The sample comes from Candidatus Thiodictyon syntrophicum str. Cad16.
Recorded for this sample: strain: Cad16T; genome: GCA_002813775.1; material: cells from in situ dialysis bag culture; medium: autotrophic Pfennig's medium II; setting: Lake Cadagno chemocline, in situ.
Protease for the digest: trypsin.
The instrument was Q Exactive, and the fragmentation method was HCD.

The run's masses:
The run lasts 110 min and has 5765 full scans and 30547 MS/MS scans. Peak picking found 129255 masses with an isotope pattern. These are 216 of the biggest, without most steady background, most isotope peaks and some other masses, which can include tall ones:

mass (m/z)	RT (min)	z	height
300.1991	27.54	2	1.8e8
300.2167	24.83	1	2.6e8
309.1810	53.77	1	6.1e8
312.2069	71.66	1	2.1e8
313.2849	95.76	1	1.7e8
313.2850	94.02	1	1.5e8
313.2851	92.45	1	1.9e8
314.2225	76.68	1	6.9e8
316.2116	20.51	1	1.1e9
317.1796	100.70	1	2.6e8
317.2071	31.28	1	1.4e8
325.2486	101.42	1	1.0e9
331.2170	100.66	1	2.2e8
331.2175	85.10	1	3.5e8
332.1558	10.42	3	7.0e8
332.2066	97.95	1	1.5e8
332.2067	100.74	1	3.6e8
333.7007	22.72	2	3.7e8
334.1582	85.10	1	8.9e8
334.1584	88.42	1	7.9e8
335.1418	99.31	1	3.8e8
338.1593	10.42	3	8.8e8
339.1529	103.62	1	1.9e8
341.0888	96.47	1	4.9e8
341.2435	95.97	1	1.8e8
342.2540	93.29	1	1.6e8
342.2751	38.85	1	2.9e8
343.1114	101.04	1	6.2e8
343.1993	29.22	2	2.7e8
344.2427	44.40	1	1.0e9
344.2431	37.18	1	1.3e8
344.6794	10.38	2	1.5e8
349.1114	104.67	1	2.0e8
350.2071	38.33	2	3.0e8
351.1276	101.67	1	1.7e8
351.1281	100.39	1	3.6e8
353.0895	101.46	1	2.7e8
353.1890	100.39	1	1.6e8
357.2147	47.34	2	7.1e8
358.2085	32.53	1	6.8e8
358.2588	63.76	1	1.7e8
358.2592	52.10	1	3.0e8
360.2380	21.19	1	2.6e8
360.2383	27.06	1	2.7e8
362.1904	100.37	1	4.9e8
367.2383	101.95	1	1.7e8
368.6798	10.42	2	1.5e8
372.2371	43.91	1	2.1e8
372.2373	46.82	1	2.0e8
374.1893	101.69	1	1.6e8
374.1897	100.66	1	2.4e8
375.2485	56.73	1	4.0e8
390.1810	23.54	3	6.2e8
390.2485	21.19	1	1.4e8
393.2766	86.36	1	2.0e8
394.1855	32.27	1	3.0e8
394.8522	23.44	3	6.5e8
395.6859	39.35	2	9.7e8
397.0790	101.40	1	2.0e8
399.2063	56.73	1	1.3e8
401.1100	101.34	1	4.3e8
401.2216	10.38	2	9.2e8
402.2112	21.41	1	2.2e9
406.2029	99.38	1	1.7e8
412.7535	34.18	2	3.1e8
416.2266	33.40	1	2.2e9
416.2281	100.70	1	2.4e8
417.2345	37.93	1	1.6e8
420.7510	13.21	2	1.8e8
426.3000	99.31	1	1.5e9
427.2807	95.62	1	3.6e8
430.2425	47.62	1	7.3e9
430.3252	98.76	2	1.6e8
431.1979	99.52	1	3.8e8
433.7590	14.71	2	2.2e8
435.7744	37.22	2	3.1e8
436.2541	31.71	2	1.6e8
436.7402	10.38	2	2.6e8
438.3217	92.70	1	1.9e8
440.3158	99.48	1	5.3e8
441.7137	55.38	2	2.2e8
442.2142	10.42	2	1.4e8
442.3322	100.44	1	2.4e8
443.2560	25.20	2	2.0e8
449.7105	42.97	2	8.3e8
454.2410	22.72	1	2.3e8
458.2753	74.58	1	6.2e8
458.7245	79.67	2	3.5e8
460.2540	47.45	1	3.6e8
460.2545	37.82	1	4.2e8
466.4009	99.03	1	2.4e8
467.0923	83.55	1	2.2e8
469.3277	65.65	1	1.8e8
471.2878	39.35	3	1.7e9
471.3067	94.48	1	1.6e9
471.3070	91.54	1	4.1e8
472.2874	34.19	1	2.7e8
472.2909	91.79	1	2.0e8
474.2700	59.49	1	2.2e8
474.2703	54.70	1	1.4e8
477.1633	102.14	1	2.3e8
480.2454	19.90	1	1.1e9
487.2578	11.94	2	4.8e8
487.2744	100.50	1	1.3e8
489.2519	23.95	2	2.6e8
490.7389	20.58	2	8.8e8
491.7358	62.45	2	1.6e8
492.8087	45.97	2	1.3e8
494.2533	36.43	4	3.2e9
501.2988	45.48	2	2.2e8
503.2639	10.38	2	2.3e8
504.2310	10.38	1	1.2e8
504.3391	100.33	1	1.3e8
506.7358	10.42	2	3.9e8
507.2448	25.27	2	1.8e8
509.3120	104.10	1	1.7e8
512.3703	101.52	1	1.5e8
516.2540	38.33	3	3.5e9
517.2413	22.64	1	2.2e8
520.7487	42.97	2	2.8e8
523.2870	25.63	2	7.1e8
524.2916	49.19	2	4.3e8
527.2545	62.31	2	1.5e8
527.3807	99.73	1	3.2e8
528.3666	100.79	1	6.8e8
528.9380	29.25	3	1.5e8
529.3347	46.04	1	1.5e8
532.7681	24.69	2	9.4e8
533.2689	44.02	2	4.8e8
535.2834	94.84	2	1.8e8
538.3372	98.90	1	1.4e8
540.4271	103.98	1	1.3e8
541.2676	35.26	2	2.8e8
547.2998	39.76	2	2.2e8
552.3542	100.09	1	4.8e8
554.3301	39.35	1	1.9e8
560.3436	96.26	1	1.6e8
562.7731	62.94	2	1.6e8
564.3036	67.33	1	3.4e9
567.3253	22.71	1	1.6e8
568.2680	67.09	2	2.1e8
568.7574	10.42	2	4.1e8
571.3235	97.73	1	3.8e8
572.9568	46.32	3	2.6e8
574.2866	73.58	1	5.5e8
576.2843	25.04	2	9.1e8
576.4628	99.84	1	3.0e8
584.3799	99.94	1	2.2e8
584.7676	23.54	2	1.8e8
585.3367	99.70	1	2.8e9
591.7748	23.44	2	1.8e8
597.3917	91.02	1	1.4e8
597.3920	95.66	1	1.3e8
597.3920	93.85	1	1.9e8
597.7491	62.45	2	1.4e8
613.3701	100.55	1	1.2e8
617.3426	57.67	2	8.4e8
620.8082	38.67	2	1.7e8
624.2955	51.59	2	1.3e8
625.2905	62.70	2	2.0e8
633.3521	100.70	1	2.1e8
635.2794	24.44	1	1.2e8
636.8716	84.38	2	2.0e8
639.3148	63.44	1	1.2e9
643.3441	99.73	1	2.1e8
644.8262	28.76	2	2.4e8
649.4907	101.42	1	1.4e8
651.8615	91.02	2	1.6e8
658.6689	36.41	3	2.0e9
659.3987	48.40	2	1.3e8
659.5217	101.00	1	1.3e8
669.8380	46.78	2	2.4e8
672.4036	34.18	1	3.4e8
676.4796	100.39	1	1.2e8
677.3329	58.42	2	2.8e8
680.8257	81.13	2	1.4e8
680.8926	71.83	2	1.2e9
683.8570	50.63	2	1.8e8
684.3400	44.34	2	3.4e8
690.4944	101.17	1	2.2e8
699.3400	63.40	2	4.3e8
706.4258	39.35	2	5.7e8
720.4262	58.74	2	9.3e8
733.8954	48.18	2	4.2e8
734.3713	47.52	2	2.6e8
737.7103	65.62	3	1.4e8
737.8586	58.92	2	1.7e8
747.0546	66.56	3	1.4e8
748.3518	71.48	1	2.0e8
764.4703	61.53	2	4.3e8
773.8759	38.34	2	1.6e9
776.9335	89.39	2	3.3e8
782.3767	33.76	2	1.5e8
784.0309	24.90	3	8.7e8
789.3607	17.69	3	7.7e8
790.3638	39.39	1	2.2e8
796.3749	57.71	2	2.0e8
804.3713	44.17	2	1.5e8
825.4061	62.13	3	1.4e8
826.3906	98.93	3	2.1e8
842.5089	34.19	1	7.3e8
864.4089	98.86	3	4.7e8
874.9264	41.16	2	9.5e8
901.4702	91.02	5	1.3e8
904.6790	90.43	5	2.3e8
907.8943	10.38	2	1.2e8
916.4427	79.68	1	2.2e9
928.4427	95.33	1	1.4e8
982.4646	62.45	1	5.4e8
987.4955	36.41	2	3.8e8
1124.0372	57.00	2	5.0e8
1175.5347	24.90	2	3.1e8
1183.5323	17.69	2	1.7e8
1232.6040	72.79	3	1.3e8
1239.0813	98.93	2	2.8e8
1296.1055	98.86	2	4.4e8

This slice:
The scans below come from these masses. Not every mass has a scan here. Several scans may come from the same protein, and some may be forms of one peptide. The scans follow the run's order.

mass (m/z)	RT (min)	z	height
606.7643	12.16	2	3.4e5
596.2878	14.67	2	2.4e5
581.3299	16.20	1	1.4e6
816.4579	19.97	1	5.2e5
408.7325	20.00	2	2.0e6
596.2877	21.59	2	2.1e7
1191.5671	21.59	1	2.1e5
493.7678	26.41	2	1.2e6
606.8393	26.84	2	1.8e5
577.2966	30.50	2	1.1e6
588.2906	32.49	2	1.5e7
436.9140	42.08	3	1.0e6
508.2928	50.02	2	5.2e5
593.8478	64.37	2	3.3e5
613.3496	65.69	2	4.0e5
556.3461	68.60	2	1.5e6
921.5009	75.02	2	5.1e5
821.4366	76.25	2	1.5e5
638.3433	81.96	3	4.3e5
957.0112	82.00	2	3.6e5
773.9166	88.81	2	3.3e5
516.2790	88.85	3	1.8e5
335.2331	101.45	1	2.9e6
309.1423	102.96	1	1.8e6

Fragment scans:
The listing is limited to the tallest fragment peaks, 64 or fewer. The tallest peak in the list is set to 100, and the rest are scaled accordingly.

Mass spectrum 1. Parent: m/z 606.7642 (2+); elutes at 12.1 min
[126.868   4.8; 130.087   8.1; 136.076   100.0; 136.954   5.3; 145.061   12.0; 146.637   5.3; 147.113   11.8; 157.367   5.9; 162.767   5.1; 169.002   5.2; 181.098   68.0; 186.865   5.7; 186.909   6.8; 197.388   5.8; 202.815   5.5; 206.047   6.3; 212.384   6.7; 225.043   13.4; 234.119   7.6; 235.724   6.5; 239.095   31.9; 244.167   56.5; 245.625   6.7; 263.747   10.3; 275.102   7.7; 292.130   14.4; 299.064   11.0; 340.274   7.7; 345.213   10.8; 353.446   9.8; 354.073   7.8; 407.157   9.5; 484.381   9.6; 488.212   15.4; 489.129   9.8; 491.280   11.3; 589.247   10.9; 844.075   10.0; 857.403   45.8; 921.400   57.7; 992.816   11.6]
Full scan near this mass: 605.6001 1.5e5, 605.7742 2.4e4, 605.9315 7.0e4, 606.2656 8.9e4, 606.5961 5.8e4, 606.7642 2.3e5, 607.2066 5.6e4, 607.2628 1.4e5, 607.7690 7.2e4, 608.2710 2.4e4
Ion assignments:
  130.087 y1-NH3+
  136.076 imm(Y)
  147.113 y1+
  244.167 y2+
  275.102 b2-NH3+
  292.130 b2+
  345.213 y3+
  407.157 b3+
  857.403 y9-CH4SO+
  921.400 y9+
Likeliest peptide: YQDM[+15.9949]DAGATPK
Confidence: 99%

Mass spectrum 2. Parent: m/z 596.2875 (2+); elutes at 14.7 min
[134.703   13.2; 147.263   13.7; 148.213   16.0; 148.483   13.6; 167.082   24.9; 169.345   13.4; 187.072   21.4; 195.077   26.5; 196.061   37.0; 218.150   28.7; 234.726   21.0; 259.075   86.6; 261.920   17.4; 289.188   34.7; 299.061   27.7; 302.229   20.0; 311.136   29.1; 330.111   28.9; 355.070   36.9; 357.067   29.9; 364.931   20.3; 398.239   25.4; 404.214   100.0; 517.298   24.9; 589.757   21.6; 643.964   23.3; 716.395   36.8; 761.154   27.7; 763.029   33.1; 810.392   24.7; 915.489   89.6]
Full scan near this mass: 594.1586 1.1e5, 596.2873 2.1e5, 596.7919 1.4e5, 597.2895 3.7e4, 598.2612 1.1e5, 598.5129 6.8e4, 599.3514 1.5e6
Ion assignments:
  187.072 internal DA
  218.150 y2+
  259.075 b2-H2O+
  289.188 y3+
  330.111 b3-H2O+
  404.214 y4+
  517.298 y5+
  716.395 y7+
  915.489 y9+
Likeliest peptide: EM[+15.9949]AQQALDAAK
Confidence: 99%

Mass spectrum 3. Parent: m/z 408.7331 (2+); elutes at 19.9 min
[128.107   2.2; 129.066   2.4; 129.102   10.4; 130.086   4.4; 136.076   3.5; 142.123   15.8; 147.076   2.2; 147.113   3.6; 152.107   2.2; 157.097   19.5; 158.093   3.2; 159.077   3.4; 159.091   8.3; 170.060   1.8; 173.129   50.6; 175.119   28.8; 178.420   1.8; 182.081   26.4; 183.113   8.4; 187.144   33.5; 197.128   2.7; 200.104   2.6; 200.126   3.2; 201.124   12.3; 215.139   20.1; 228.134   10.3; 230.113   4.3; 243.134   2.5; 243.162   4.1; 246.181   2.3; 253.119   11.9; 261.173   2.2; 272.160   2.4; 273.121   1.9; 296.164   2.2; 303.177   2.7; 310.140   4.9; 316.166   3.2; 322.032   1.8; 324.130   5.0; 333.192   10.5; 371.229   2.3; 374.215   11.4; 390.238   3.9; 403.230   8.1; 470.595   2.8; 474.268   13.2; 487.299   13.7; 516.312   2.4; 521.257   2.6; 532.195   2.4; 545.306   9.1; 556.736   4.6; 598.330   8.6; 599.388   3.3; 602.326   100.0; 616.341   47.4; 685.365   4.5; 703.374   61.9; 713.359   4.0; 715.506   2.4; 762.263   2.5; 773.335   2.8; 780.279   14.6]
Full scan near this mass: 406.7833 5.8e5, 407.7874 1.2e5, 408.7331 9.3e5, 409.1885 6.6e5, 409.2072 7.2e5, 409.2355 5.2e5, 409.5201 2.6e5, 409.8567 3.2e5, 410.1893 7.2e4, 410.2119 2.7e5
Ion assignments:
  129.066 internal GA
  158.093 y1-NH3+
  159.077 internal TG
  175.119 y1+
  187.144 a2+
  197.128 b2-H2O+
  200.104 internal GAA
  215.139 b2+
  230.113 internal TGA
  272.160 b3+
  273.121 y2-NH3+
  403.230 y3+
  474.268 y4+
  545.306 y5+
  602.326 y6+
  685.365 y7-H2O+
  703.374 y7+
Likeliest peptide: ITGAALDR
Confidence: 99%

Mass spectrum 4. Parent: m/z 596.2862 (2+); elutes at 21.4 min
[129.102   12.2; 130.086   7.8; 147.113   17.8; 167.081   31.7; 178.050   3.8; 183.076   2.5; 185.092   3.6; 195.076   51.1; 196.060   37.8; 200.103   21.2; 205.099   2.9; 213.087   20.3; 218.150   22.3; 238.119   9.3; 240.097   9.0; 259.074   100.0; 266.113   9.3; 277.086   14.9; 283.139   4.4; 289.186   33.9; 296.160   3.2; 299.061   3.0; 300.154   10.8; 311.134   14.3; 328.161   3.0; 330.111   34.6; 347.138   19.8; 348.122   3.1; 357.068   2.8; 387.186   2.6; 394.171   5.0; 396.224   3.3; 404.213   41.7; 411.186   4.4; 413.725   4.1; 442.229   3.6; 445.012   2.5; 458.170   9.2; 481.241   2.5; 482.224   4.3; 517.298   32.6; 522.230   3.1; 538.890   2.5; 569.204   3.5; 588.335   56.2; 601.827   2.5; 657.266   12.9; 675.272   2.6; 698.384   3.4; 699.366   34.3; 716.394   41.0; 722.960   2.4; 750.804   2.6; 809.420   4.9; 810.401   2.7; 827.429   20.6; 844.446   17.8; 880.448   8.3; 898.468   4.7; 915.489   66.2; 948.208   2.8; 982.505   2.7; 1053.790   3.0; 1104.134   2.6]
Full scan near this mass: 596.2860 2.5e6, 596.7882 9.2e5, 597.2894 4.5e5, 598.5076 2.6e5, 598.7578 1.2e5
Same precursor as scan 2, but 7 min later. The peaks in common include that scan's y2+, y3+, y4+, y5+, y7+ and y9+.
Ion assignments:
  129.102 y1-H2O+
  130.086 y1-NH3+
  147.113 y1+
  200.103 internal AQ
  213.087 b2-CH4SO+
  218.150 y2+
  259.074 b2-H2O+
  277.086 b2+
  289.186 y3+
  300.154 internal ALD
  328.161 internal AQQ
  330.111 b3-H2O+
  347.138 internal M[+15.9949]AQ
  348.122 b3+
  387.186 y4-NH3+
  404.213 y4+
  413.725 y8-H2O++
  458.170 b4-H2O+
  517.298 y5+
  588.335 y6+
  657.266 b6-H2O+
  675.272 b6+
  698.384 y7-H2O+
  699.366 y7-NH3+
  716.394 y7+
  827.429 y8-NH3+
  844.446 y8+
  898.468 y9-NH3+
  915.489 y9+
Likeliest peptide: EM[+15.9949]AQQALDAAK
Confidence: 99%

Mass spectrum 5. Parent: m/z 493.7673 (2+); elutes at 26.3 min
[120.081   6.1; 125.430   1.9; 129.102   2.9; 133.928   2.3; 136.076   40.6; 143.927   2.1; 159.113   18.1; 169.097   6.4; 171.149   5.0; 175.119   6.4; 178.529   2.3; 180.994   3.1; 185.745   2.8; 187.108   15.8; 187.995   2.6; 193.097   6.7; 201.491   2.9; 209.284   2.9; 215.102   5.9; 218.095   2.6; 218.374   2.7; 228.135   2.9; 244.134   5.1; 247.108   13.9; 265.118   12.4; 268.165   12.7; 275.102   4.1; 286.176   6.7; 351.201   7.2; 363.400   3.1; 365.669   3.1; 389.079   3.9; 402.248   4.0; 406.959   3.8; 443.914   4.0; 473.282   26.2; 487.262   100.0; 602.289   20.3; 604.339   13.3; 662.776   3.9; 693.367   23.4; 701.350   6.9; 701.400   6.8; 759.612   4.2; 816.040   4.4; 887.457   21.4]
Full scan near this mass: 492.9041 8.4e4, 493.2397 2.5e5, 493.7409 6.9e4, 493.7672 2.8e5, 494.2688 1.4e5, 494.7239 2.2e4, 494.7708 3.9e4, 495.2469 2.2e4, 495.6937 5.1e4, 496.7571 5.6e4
Ion assignments:
  159.113 a2+
  169.097 b2-H2O+
  175.119 y1+
  187.108 b2+
  215.102 internal VD
  244.134 y5++
  268.165 b3-H2O+
  286.176 b3+
  487.262 y5+
  602.289 y6+
  701.350 y7+
  887.457 y9+
Likeliest peptide: VSVVDPSGAR
Confidence: 99%

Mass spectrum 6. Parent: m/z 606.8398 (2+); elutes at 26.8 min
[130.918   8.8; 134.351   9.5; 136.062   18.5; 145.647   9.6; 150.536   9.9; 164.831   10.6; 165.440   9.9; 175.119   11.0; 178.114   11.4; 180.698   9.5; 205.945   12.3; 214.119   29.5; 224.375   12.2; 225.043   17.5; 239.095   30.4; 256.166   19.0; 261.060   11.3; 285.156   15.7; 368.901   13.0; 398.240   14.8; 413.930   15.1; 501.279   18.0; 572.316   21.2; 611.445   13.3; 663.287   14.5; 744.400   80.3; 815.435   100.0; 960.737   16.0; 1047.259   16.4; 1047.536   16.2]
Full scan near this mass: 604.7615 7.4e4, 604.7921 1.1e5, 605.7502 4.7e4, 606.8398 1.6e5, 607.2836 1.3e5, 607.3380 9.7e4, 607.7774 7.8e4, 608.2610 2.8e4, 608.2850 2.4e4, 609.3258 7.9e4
Ion assignments:
  175.119 y1+
  214.119 b3+
  256.166 internal AAL
  285.156 b4+
  398.240 b5+
  501.279 y4+
  572.316 y5+
  744.400 y7+
  815.435 y8+
Likeliest peptide: AAAALAATAPQTR
Confidence: 99%

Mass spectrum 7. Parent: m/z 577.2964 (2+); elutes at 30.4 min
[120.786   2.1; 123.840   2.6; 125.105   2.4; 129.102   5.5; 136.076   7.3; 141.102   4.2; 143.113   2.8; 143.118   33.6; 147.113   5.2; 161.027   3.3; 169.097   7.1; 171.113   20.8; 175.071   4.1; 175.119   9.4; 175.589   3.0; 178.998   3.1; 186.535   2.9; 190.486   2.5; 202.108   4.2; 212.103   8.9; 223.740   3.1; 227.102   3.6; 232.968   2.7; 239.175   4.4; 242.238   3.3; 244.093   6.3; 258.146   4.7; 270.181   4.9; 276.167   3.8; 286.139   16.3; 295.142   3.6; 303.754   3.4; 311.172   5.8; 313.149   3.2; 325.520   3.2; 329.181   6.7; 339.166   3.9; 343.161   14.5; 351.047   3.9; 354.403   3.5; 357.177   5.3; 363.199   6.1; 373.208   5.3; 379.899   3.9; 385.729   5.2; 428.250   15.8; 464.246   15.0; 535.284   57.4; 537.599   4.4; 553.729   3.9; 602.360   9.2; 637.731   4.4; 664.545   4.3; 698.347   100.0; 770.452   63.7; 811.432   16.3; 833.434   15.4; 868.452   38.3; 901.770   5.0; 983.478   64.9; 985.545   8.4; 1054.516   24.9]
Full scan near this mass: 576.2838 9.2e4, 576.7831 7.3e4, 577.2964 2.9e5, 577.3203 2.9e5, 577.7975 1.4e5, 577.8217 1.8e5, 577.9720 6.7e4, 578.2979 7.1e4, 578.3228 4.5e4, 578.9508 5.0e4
Ion assignments:
  136.076 imm(Y)
  143.118 a2+
  171.113 b2+
  175.119 y1+
  244.093 internal ADG
  258.146 a3+
  276.167 y2+
  286.139 b3+
  343.161 b4+
  357.177 internal ADGL
  363.199 y3+
  464.246 y4+
  535.284 y5+
  698.347 y6+
  811.432 y7+
  868.452 y8+
  983.478 y9+
  1054.516 y10+
Likeliest peptide: VADGLYATSTR
Confidence: 99%

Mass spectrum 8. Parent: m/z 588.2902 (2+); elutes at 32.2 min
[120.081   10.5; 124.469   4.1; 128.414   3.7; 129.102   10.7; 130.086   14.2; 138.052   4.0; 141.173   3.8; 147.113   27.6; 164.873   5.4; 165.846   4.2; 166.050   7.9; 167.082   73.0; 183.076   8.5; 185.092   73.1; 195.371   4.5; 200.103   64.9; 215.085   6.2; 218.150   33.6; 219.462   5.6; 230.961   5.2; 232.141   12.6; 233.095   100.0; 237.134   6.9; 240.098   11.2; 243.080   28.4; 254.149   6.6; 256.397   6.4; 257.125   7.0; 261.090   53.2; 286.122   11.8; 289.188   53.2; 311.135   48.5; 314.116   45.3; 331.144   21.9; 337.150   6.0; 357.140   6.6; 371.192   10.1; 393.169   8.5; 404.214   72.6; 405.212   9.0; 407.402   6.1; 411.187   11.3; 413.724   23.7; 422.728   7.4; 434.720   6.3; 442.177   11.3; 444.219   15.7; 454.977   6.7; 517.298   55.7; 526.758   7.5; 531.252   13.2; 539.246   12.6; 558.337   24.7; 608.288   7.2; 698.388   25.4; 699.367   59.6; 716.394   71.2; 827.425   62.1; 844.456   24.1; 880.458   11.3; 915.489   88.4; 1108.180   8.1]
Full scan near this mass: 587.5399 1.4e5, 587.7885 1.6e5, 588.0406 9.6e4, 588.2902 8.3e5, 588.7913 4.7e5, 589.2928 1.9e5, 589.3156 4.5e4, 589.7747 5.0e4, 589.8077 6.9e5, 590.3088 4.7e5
Compared with scan 4, this peptide measures about 15.99 Da lighter. Recurring here: scan 4's y1+, y2+, y3+, y4+, y5+, y7+, y8+ and y9+. Shifted by that mass: that scan's b2+ to 261.090.
Ion assignments:
  129.102 y1-H2O+
  130.086 y1-NH3+
  147.113 y1+
  200.103 internal AQ
  218.150 y2+
  233.095 a2+
  243.080 b2-H2O+
  257.125 internal QQ
  261.090 b2+
  289.188 y3+
  314.116 b3-H2O+
  331.144 internal MAQ
  371.192 internal ALDA
  404.214 y4+
  413.724 y8-H2O++
  422.728 y8++
  442.177 b4-H2O+
  517.298 y5+
  698.388 y7-H2O+
  699.367 y7-NH3+
  716.394 y7+
  827.425 y8-NH3+
  844.456 y8+
  915.489 y9+
Likeliest peptide: EMAQQALDAAK
Confidence: 99%

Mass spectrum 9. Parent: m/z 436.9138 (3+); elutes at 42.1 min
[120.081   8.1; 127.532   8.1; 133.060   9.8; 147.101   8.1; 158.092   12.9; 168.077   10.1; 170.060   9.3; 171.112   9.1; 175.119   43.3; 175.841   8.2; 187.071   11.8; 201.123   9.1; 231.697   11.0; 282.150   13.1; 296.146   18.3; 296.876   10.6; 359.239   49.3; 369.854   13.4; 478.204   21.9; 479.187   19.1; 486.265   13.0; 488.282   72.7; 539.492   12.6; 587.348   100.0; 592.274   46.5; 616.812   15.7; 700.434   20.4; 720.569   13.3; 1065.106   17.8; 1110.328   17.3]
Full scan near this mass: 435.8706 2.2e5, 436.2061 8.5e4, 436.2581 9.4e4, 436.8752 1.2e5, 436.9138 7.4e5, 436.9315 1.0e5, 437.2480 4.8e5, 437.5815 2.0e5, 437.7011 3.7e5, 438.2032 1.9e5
Ion assignments:
  158.092 y1-NH3+
  175.119 y1+
  296.146 b5-H2O++
  359.239 y3+
  478.204 b4-H2O+
  479.187 b4-NH3+
  488.282 y4+
  587.348 y5+
  592.274 b5-NH3+
  700.434 y6+
Likeliest peptide: QTEHLIVEALR
Confidence: 99%

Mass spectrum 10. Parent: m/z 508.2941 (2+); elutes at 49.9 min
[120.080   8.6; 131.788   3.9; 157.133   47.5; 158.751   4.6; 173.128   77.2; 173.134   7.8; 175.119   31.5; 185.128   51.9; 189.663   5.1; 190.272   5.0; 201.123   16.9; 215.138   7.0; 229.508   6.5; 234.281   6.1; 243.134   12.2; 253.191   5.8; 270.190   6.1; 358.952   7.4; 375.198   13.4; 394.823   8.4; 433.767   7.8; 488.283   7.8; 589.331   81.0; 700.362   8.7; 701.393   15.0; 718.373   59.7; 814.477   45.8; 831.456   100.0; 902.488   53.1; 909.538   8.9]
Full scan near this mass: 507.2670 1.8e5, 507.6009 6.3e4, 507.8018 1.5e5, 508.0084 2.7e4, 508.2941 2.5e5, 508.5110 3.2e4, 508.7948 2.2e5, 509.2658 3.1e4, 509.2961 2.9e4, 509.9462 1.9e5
Ion assignments:
  157.133 a2+
  175.119 y1+
  185.128 b2+
  215.138 internal TL
  243.134 internal LE
  375.198 y3+
  488.283 y4+
  589.331 y5+
  700.362 y6-H2O+
  718.373 y6+
  831.456 y7+
  902.488 y8+
Likeliest peptide: IALETLAER
Confidence: 99%

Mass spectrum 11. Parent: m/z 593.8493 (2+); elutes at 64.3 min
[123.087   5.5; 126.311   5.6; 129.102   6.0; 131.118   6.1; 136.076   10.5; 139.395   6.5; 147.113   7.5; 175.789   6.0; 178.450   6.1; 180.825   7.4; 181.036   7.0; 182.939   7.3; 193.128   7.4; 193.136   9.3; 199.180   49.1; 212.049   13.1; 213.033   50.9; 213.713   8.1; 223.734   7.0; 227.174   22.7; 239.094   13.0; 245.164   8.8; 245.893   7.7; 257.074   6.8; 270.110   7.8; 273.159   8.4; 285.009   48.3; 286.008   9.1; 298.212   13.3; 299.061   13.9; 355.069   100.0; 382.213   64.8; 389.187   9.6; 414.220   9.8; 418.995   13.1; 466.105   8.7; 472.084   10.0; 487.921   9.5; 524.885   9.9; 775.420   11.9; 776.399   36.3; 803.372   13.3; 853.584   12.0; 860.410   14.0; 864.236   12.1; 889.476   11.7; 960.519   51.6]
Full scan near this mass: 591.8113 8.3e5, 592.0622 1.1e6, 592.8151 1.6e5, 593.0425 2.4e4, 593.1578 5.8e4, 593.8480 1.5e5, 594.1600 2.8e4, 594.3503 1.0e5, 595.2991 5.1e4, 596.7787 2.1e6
Ion assignments:
  129.102 y1-H2O+
  147.113 y1+
  199.180 a2+
  227.174 b2+
  298.212 b3+
  389.187 y3-NH3+
  776.399 y6+
  889.476 y7+
  960.519 y8+
Likeliest peptide: ILALLQEQMK
Confidence: 60%

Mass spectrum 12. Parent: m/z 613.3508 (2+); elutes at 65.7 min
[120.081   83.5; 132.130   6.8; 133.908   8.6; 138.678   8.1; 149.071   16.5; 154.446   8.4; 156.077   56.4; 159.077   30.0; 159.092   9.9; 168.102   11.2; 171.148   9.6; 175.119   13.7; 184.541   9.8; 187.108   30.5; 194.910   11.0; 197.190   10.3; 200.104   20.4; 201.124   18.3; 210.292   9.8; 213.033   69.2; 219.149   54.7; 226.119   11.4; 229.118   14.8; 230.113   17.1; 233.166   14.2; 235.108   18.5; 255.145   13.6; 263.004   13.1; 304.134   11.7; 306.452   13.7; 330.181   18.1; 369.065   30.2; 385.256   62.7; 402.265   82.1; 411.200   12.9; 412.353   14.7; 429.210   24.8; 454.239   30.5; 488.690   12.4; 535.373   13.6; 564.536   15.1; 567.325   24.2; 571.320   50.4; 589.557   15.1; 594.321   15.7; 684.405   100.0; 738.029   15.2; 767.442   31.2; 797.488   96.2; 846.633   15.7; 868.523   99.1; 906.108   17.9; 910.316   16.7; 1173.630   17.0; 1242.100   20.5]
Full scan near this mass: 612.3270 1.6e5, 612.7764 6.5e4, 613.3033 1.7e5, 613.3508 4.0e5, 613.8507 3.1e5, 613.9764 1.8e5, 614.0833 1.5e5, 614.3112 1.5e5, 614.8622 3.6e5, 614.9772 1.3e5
Ion assignments:
  159.077 b2+
  175.119 y1+
  230.113 b3+
  255.145 y2-NH3+
  385.256 y3+
  411.200 b5-H2O+
  429.210 b5+
  571.320 y5+
  684.405 y6+
  797.488 y7+
  868.523 y8+
Likeliest peptide: TGAQAILADLPR
Confidence: 99%

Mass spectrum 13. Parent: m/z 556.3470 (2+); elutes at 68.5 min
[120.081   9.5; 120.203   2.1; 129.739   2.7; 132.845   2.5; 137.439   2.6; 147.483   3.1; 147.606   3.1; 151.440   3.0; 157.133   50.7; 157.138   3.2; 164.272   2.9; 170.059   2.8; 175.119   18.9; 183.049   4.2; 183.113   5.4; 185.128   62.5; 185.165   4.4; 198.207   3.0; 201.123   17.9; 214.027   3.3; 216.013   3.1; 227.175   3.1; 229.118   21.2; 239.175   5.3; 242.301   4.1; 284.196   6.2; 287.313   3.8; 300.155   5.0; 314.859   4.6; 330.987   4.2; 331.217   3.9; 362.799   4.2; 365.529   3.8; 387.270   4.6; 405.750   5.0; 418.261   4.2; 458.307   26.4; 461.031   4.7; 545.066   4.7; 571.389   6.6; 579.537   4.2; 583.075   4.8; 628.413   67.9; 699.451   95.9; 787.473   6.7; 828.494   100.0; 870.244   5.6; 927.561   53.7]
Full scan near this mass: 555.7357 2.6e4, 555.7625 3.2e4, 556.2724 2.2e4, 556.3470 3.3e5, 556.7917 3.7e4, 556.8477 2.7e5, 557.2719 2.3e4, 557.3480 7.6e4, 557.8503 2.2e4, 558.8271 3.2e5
Ion assignments:
  157.133 a2+
  175.119 y1+
  185.128 b2+
  201.123 internal VE-CO
  229.118 internal VE
  284.196 b3+
  300.155 internal VEA
  387.270 y3+
  458.307 y4+
  571.389 y5+
  628.413 y6+
  699.451 y7+
  828.494 y8+
  927.561 y9+
Likeliest peptide: ALVEAGLAVLR
Confidence: 99%

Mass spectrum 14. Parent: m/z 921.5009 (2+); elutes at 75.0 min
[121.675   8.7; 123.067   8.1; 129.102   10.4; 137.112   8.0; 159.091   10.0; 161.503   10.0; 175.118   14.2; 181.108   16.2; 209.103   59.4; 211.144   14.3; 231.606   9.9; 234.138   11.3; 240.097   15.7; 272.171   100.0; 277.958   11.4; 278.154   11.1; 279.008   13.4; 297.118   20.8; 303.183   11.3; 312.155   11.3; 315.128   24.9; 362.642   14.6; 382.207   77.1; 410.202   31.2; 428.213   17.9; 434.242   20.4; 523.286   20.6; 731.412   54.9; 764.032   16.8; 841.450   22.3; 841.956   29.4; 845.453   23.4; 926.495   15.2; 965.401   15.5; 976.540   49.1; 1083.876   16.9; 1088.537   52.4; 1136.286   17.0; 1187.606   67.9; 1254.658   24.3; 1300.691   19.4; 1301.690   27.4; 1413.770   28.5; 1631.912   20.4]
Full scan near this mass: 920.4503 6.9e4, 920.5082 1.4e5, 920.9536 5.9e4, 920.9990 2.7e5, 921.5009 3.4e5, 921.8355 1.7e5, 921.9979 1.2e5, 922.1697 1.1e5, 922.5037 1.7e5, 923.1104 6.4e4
Ion assignments:
  129.102 y1-H2O+
  240.097 b2-H2O+
  278.154 y2+
  297.118 b3-H2O+
  315.128 b3+
  410.202 b4-H2O+
  428.213 b4+
  434.242 y4+
  523.286 b5-H2O+
  731.412 y7+
  845.453 y8+
  1088.537 y10+
  1187.606 y11+
  1300.691 y12+
  1301.690 y12+ isotope
  1413.770 y13+
Likeliest peptide: EQGILLVDQNPTVGVMK as its M+1 isotope
Confidence: 99%

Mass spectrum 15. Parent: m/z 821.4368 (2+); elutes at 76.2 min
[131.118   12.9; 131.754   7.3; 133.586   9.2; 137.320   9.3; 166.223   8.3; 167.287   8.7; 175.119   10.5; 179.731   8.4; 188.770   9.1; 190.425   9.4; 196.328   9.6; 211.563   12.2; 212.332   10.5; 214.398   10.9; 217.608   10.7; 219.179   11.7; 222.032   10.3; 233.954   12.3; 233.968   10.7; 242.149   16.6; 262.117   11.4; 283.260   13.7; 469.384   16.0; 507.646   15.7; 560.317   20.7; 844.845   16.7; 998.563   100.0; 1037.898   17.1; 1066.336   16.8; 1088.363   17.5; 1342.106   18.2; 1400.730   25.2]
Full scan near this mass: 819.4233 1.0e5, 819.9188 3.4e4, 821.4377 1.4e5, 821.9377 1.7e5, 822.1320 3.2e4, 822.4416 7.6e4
Ion assignments:
  175.119 y1+
  242.149 b2+
  560.317 y5+
  998.563 y9+
  1400.730 y13+
Likeliest peptide: LQAEMAPLIDGLQSR
Confidence: 80%

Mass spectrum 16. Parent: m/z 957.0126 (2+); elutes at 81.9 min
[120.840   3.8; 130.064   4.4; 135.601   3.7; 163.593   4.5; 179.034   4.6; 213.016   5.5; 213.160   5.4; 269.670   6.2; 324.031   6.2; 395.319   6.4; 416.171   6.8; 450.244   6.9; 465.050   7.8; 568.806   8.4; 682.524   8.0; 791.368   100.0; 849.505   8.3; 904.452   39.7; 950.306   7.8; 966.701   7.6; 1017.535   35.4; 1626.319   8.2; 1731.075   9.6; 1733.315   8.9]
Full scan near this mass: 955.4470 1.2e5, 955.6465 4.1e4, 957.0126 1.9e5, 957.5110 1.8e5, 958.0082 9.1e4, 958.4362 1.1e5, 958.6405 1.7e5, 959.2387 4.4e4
Ion assignments:
  213.160 b2+
  450.244 y3+
  791.368 y6+
  904.452 y7+
  1017.535 y8+
Likeliest peptide: LVGEGAGAQLLIPEDFQR
Confidence: 90%

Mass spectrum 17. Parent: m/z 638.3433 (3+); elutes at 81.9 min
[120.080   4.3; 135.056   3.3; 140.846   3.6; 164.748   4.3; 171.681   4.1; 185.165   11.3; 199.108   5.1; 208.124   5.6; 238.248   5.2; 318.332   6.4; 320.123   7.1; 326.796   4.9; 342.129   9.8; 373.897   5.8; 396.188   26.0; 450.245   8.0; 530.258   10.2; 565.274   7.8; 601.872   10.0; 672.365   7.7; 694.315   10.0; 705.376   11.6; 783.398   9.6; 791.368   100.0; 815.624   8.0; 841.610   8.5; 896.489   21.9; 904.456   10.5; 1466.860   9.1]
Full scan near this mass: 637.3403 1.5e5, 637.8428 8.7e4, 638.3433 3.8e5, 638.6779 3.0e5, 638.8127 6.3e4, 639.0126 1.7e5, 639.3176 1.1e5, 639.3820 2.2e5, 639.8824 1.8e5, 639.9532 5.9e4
Same neutral mass as scan 16, at another charge and at about the same time. Shared peaks include scan 16's y3+, y6+ and y7+.
Ion assignments:
  120.080 imm(F)
  185.165 a2+
  342.129 internal PED
  396.188 y6++
  450.245 y3+
  565.274 y4+
  694.315 y5+
  783.398 b9+
  791.368 y6+
  896.489 b10+
  904.456 y7+
Likeliest peptide: LVGEGAGAQLLIPEDFQR
Confidence: 90%

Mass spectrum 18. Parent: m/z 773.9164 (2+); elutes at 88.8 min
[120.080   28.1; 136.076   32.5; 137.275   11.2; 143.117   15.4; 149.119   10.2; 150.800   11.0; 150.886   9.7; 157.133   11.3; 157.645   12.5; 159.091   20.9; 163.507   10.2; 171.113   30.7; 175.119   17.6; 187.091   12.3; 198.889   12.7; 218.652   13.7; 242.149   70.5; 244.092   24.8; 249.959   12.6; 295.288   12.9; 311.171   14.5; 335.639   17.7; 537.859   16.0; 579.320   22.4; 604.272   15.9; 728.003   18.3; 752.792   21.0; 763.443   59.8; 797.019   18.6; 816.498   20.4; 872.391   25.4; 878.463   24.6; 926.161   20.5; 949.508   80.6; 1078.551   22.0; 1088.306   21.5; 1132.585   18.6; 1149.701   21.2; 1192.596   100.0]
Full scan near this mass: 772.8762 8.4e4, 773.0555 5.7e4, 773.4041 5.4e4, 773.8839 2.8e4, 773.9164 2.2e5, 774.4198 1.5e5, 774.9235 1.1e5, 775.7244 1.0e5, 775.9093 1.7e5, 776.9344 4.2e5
Ion assignments:
  120.080 imm(F)
  143.117 a2+
  171.113 b2+
  175.119 y1+
  242.149 b3+
  244.092 internal NE
  579.320 y5+
  763.443 y7+
  878.463 y8+
  949.508 y9+
  1078.551 y10+
  1192.596 y11+
Likeliest peptide: VAALNEADALLSGFR
Confidence: 99%

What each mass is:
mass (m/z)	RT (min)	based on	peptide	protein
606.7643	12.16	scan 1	YQDM[+15.9949]DAGATPK	Outer membrane protein assembly factor BamC (A0A2K8UHA3)
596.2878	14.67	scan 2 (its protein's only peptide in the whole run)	EM[+15.9949]AQQALDAAK	Uncharacterized protein (A0A2K8UFM0) (rests on one peptide)
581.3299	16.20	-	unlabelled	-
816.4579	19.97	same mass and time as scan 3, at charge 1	ITGAALDR	Outer membrane protein assembly factor BamC (A0A2K8UHA3)
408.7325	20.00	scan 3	ITGAALDR	Outer membrane protein assembly factor BamC (A0A2K8UHA3)
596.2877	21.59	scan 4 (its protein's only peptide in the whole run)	EM[+15.9949]AQQALDAAK	Uncharacterized protein (A0A2K8UFM0) (rests on one peptide)
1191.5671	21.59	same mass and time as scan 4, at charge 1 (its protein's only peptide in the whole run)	EM[+15.9949]AQQALDAAK	Uncharacterized protein (A0A2K8UFM0) (rests on one peptide)
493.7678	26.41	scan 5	VSVVDPSGAR	Outer membrane protein assembly factor BamC (A0A2K8UHA3)
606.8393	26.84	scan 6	AAAALAATAPQTR	Outer membrane protein assembly factor BamC (A0A2K8UHA3)
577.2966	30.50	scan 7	VADGLYATSTR	Outer membrane protein assembly factor BamC (A0A2K8UHA3)
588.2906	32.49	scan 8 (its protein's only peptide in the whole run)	EMAQQALDAAK	Uncharacterized protein (A0A2K8UFM0) (rests on one peptide)
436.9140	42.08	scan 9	QTEHLIVEALR	GNAT family N-acetyltransferase (A0A2K8UIE3)
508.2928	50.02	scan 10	IALETLAER	Uncharacterized protein (A0A2K8U6K0)
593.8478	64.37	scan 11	ILALLQEQMK (uncertain)	Outer membrane protein assembly factor BamC (A0A2K8UHA3), if the peptide is right
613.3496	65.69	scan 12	TGAQAILADLPR	Uncharacterized protein (A0A2K8U6K0)
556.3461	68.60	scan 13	ALVEAGLAVLR	GNAT family N-acetyltransferase (A0A2K8UIE3)
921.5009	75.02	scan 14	EQGILLVDQNPTVGVMK as its M+1 isotope	Outer membrane protein assembly factor BamC (A0A2K8UHA3)
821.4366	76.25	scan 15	LQAEMAPLIDGLQSR (uncertain)	Uncharacterized protein (A0A2K8U6K0), if the peptide is right
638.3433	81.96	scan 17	LVGEGAGAQLLIPEDFQR	Outer membrane protein assembly factor BamC (A0A2K8UHA3)
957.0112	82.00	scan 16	LVGEGAGAQLLIPEDFQR	Outer membrane protein assembly factor BamC (A0A2K8UHA3)
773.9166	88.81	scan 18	VAALNEADALLSGFR	Uncharacterized protein (A0A2K8U6K0)
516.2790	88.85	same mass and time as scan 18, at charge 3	VAALNEADALLSGFR	Uncharacterized protein (A0A2K8U6K0)
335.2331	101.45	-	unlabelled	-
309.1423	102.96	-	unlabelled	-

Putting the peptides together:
- Scans 1, 3, 5, 6, 7, 14, 16 and 17: 7 peptides of Outer membrane protein assembly factor BamC (THSYN_24400, A0A2K8UHA3, Candidatus Thiodictyon). These scans cover residues 107-123, 145-155, 226-238, 251-268, 272-279, 298-308 and 343-352 of its 370 residues. Scan 11 may belong here too.
- Scans 9 and 13: 2 peptides of GNAT family N-acetyltransferase (THSYN_30785, A0A2K8UIE3, Candidatus Thiodictyon). These scans cover residues 30-40 and 95-105 of its 166 residues.
- Scans 10, 12 and 18: 3 peptides of Uncharacterized protein (THSYN_09870, A0A2K8U6K0, Candidatus Thiodictyon). These scans cover residues 309-323, 460-471 and 547-555 of its 814 residues. Scan 15 may belong here too.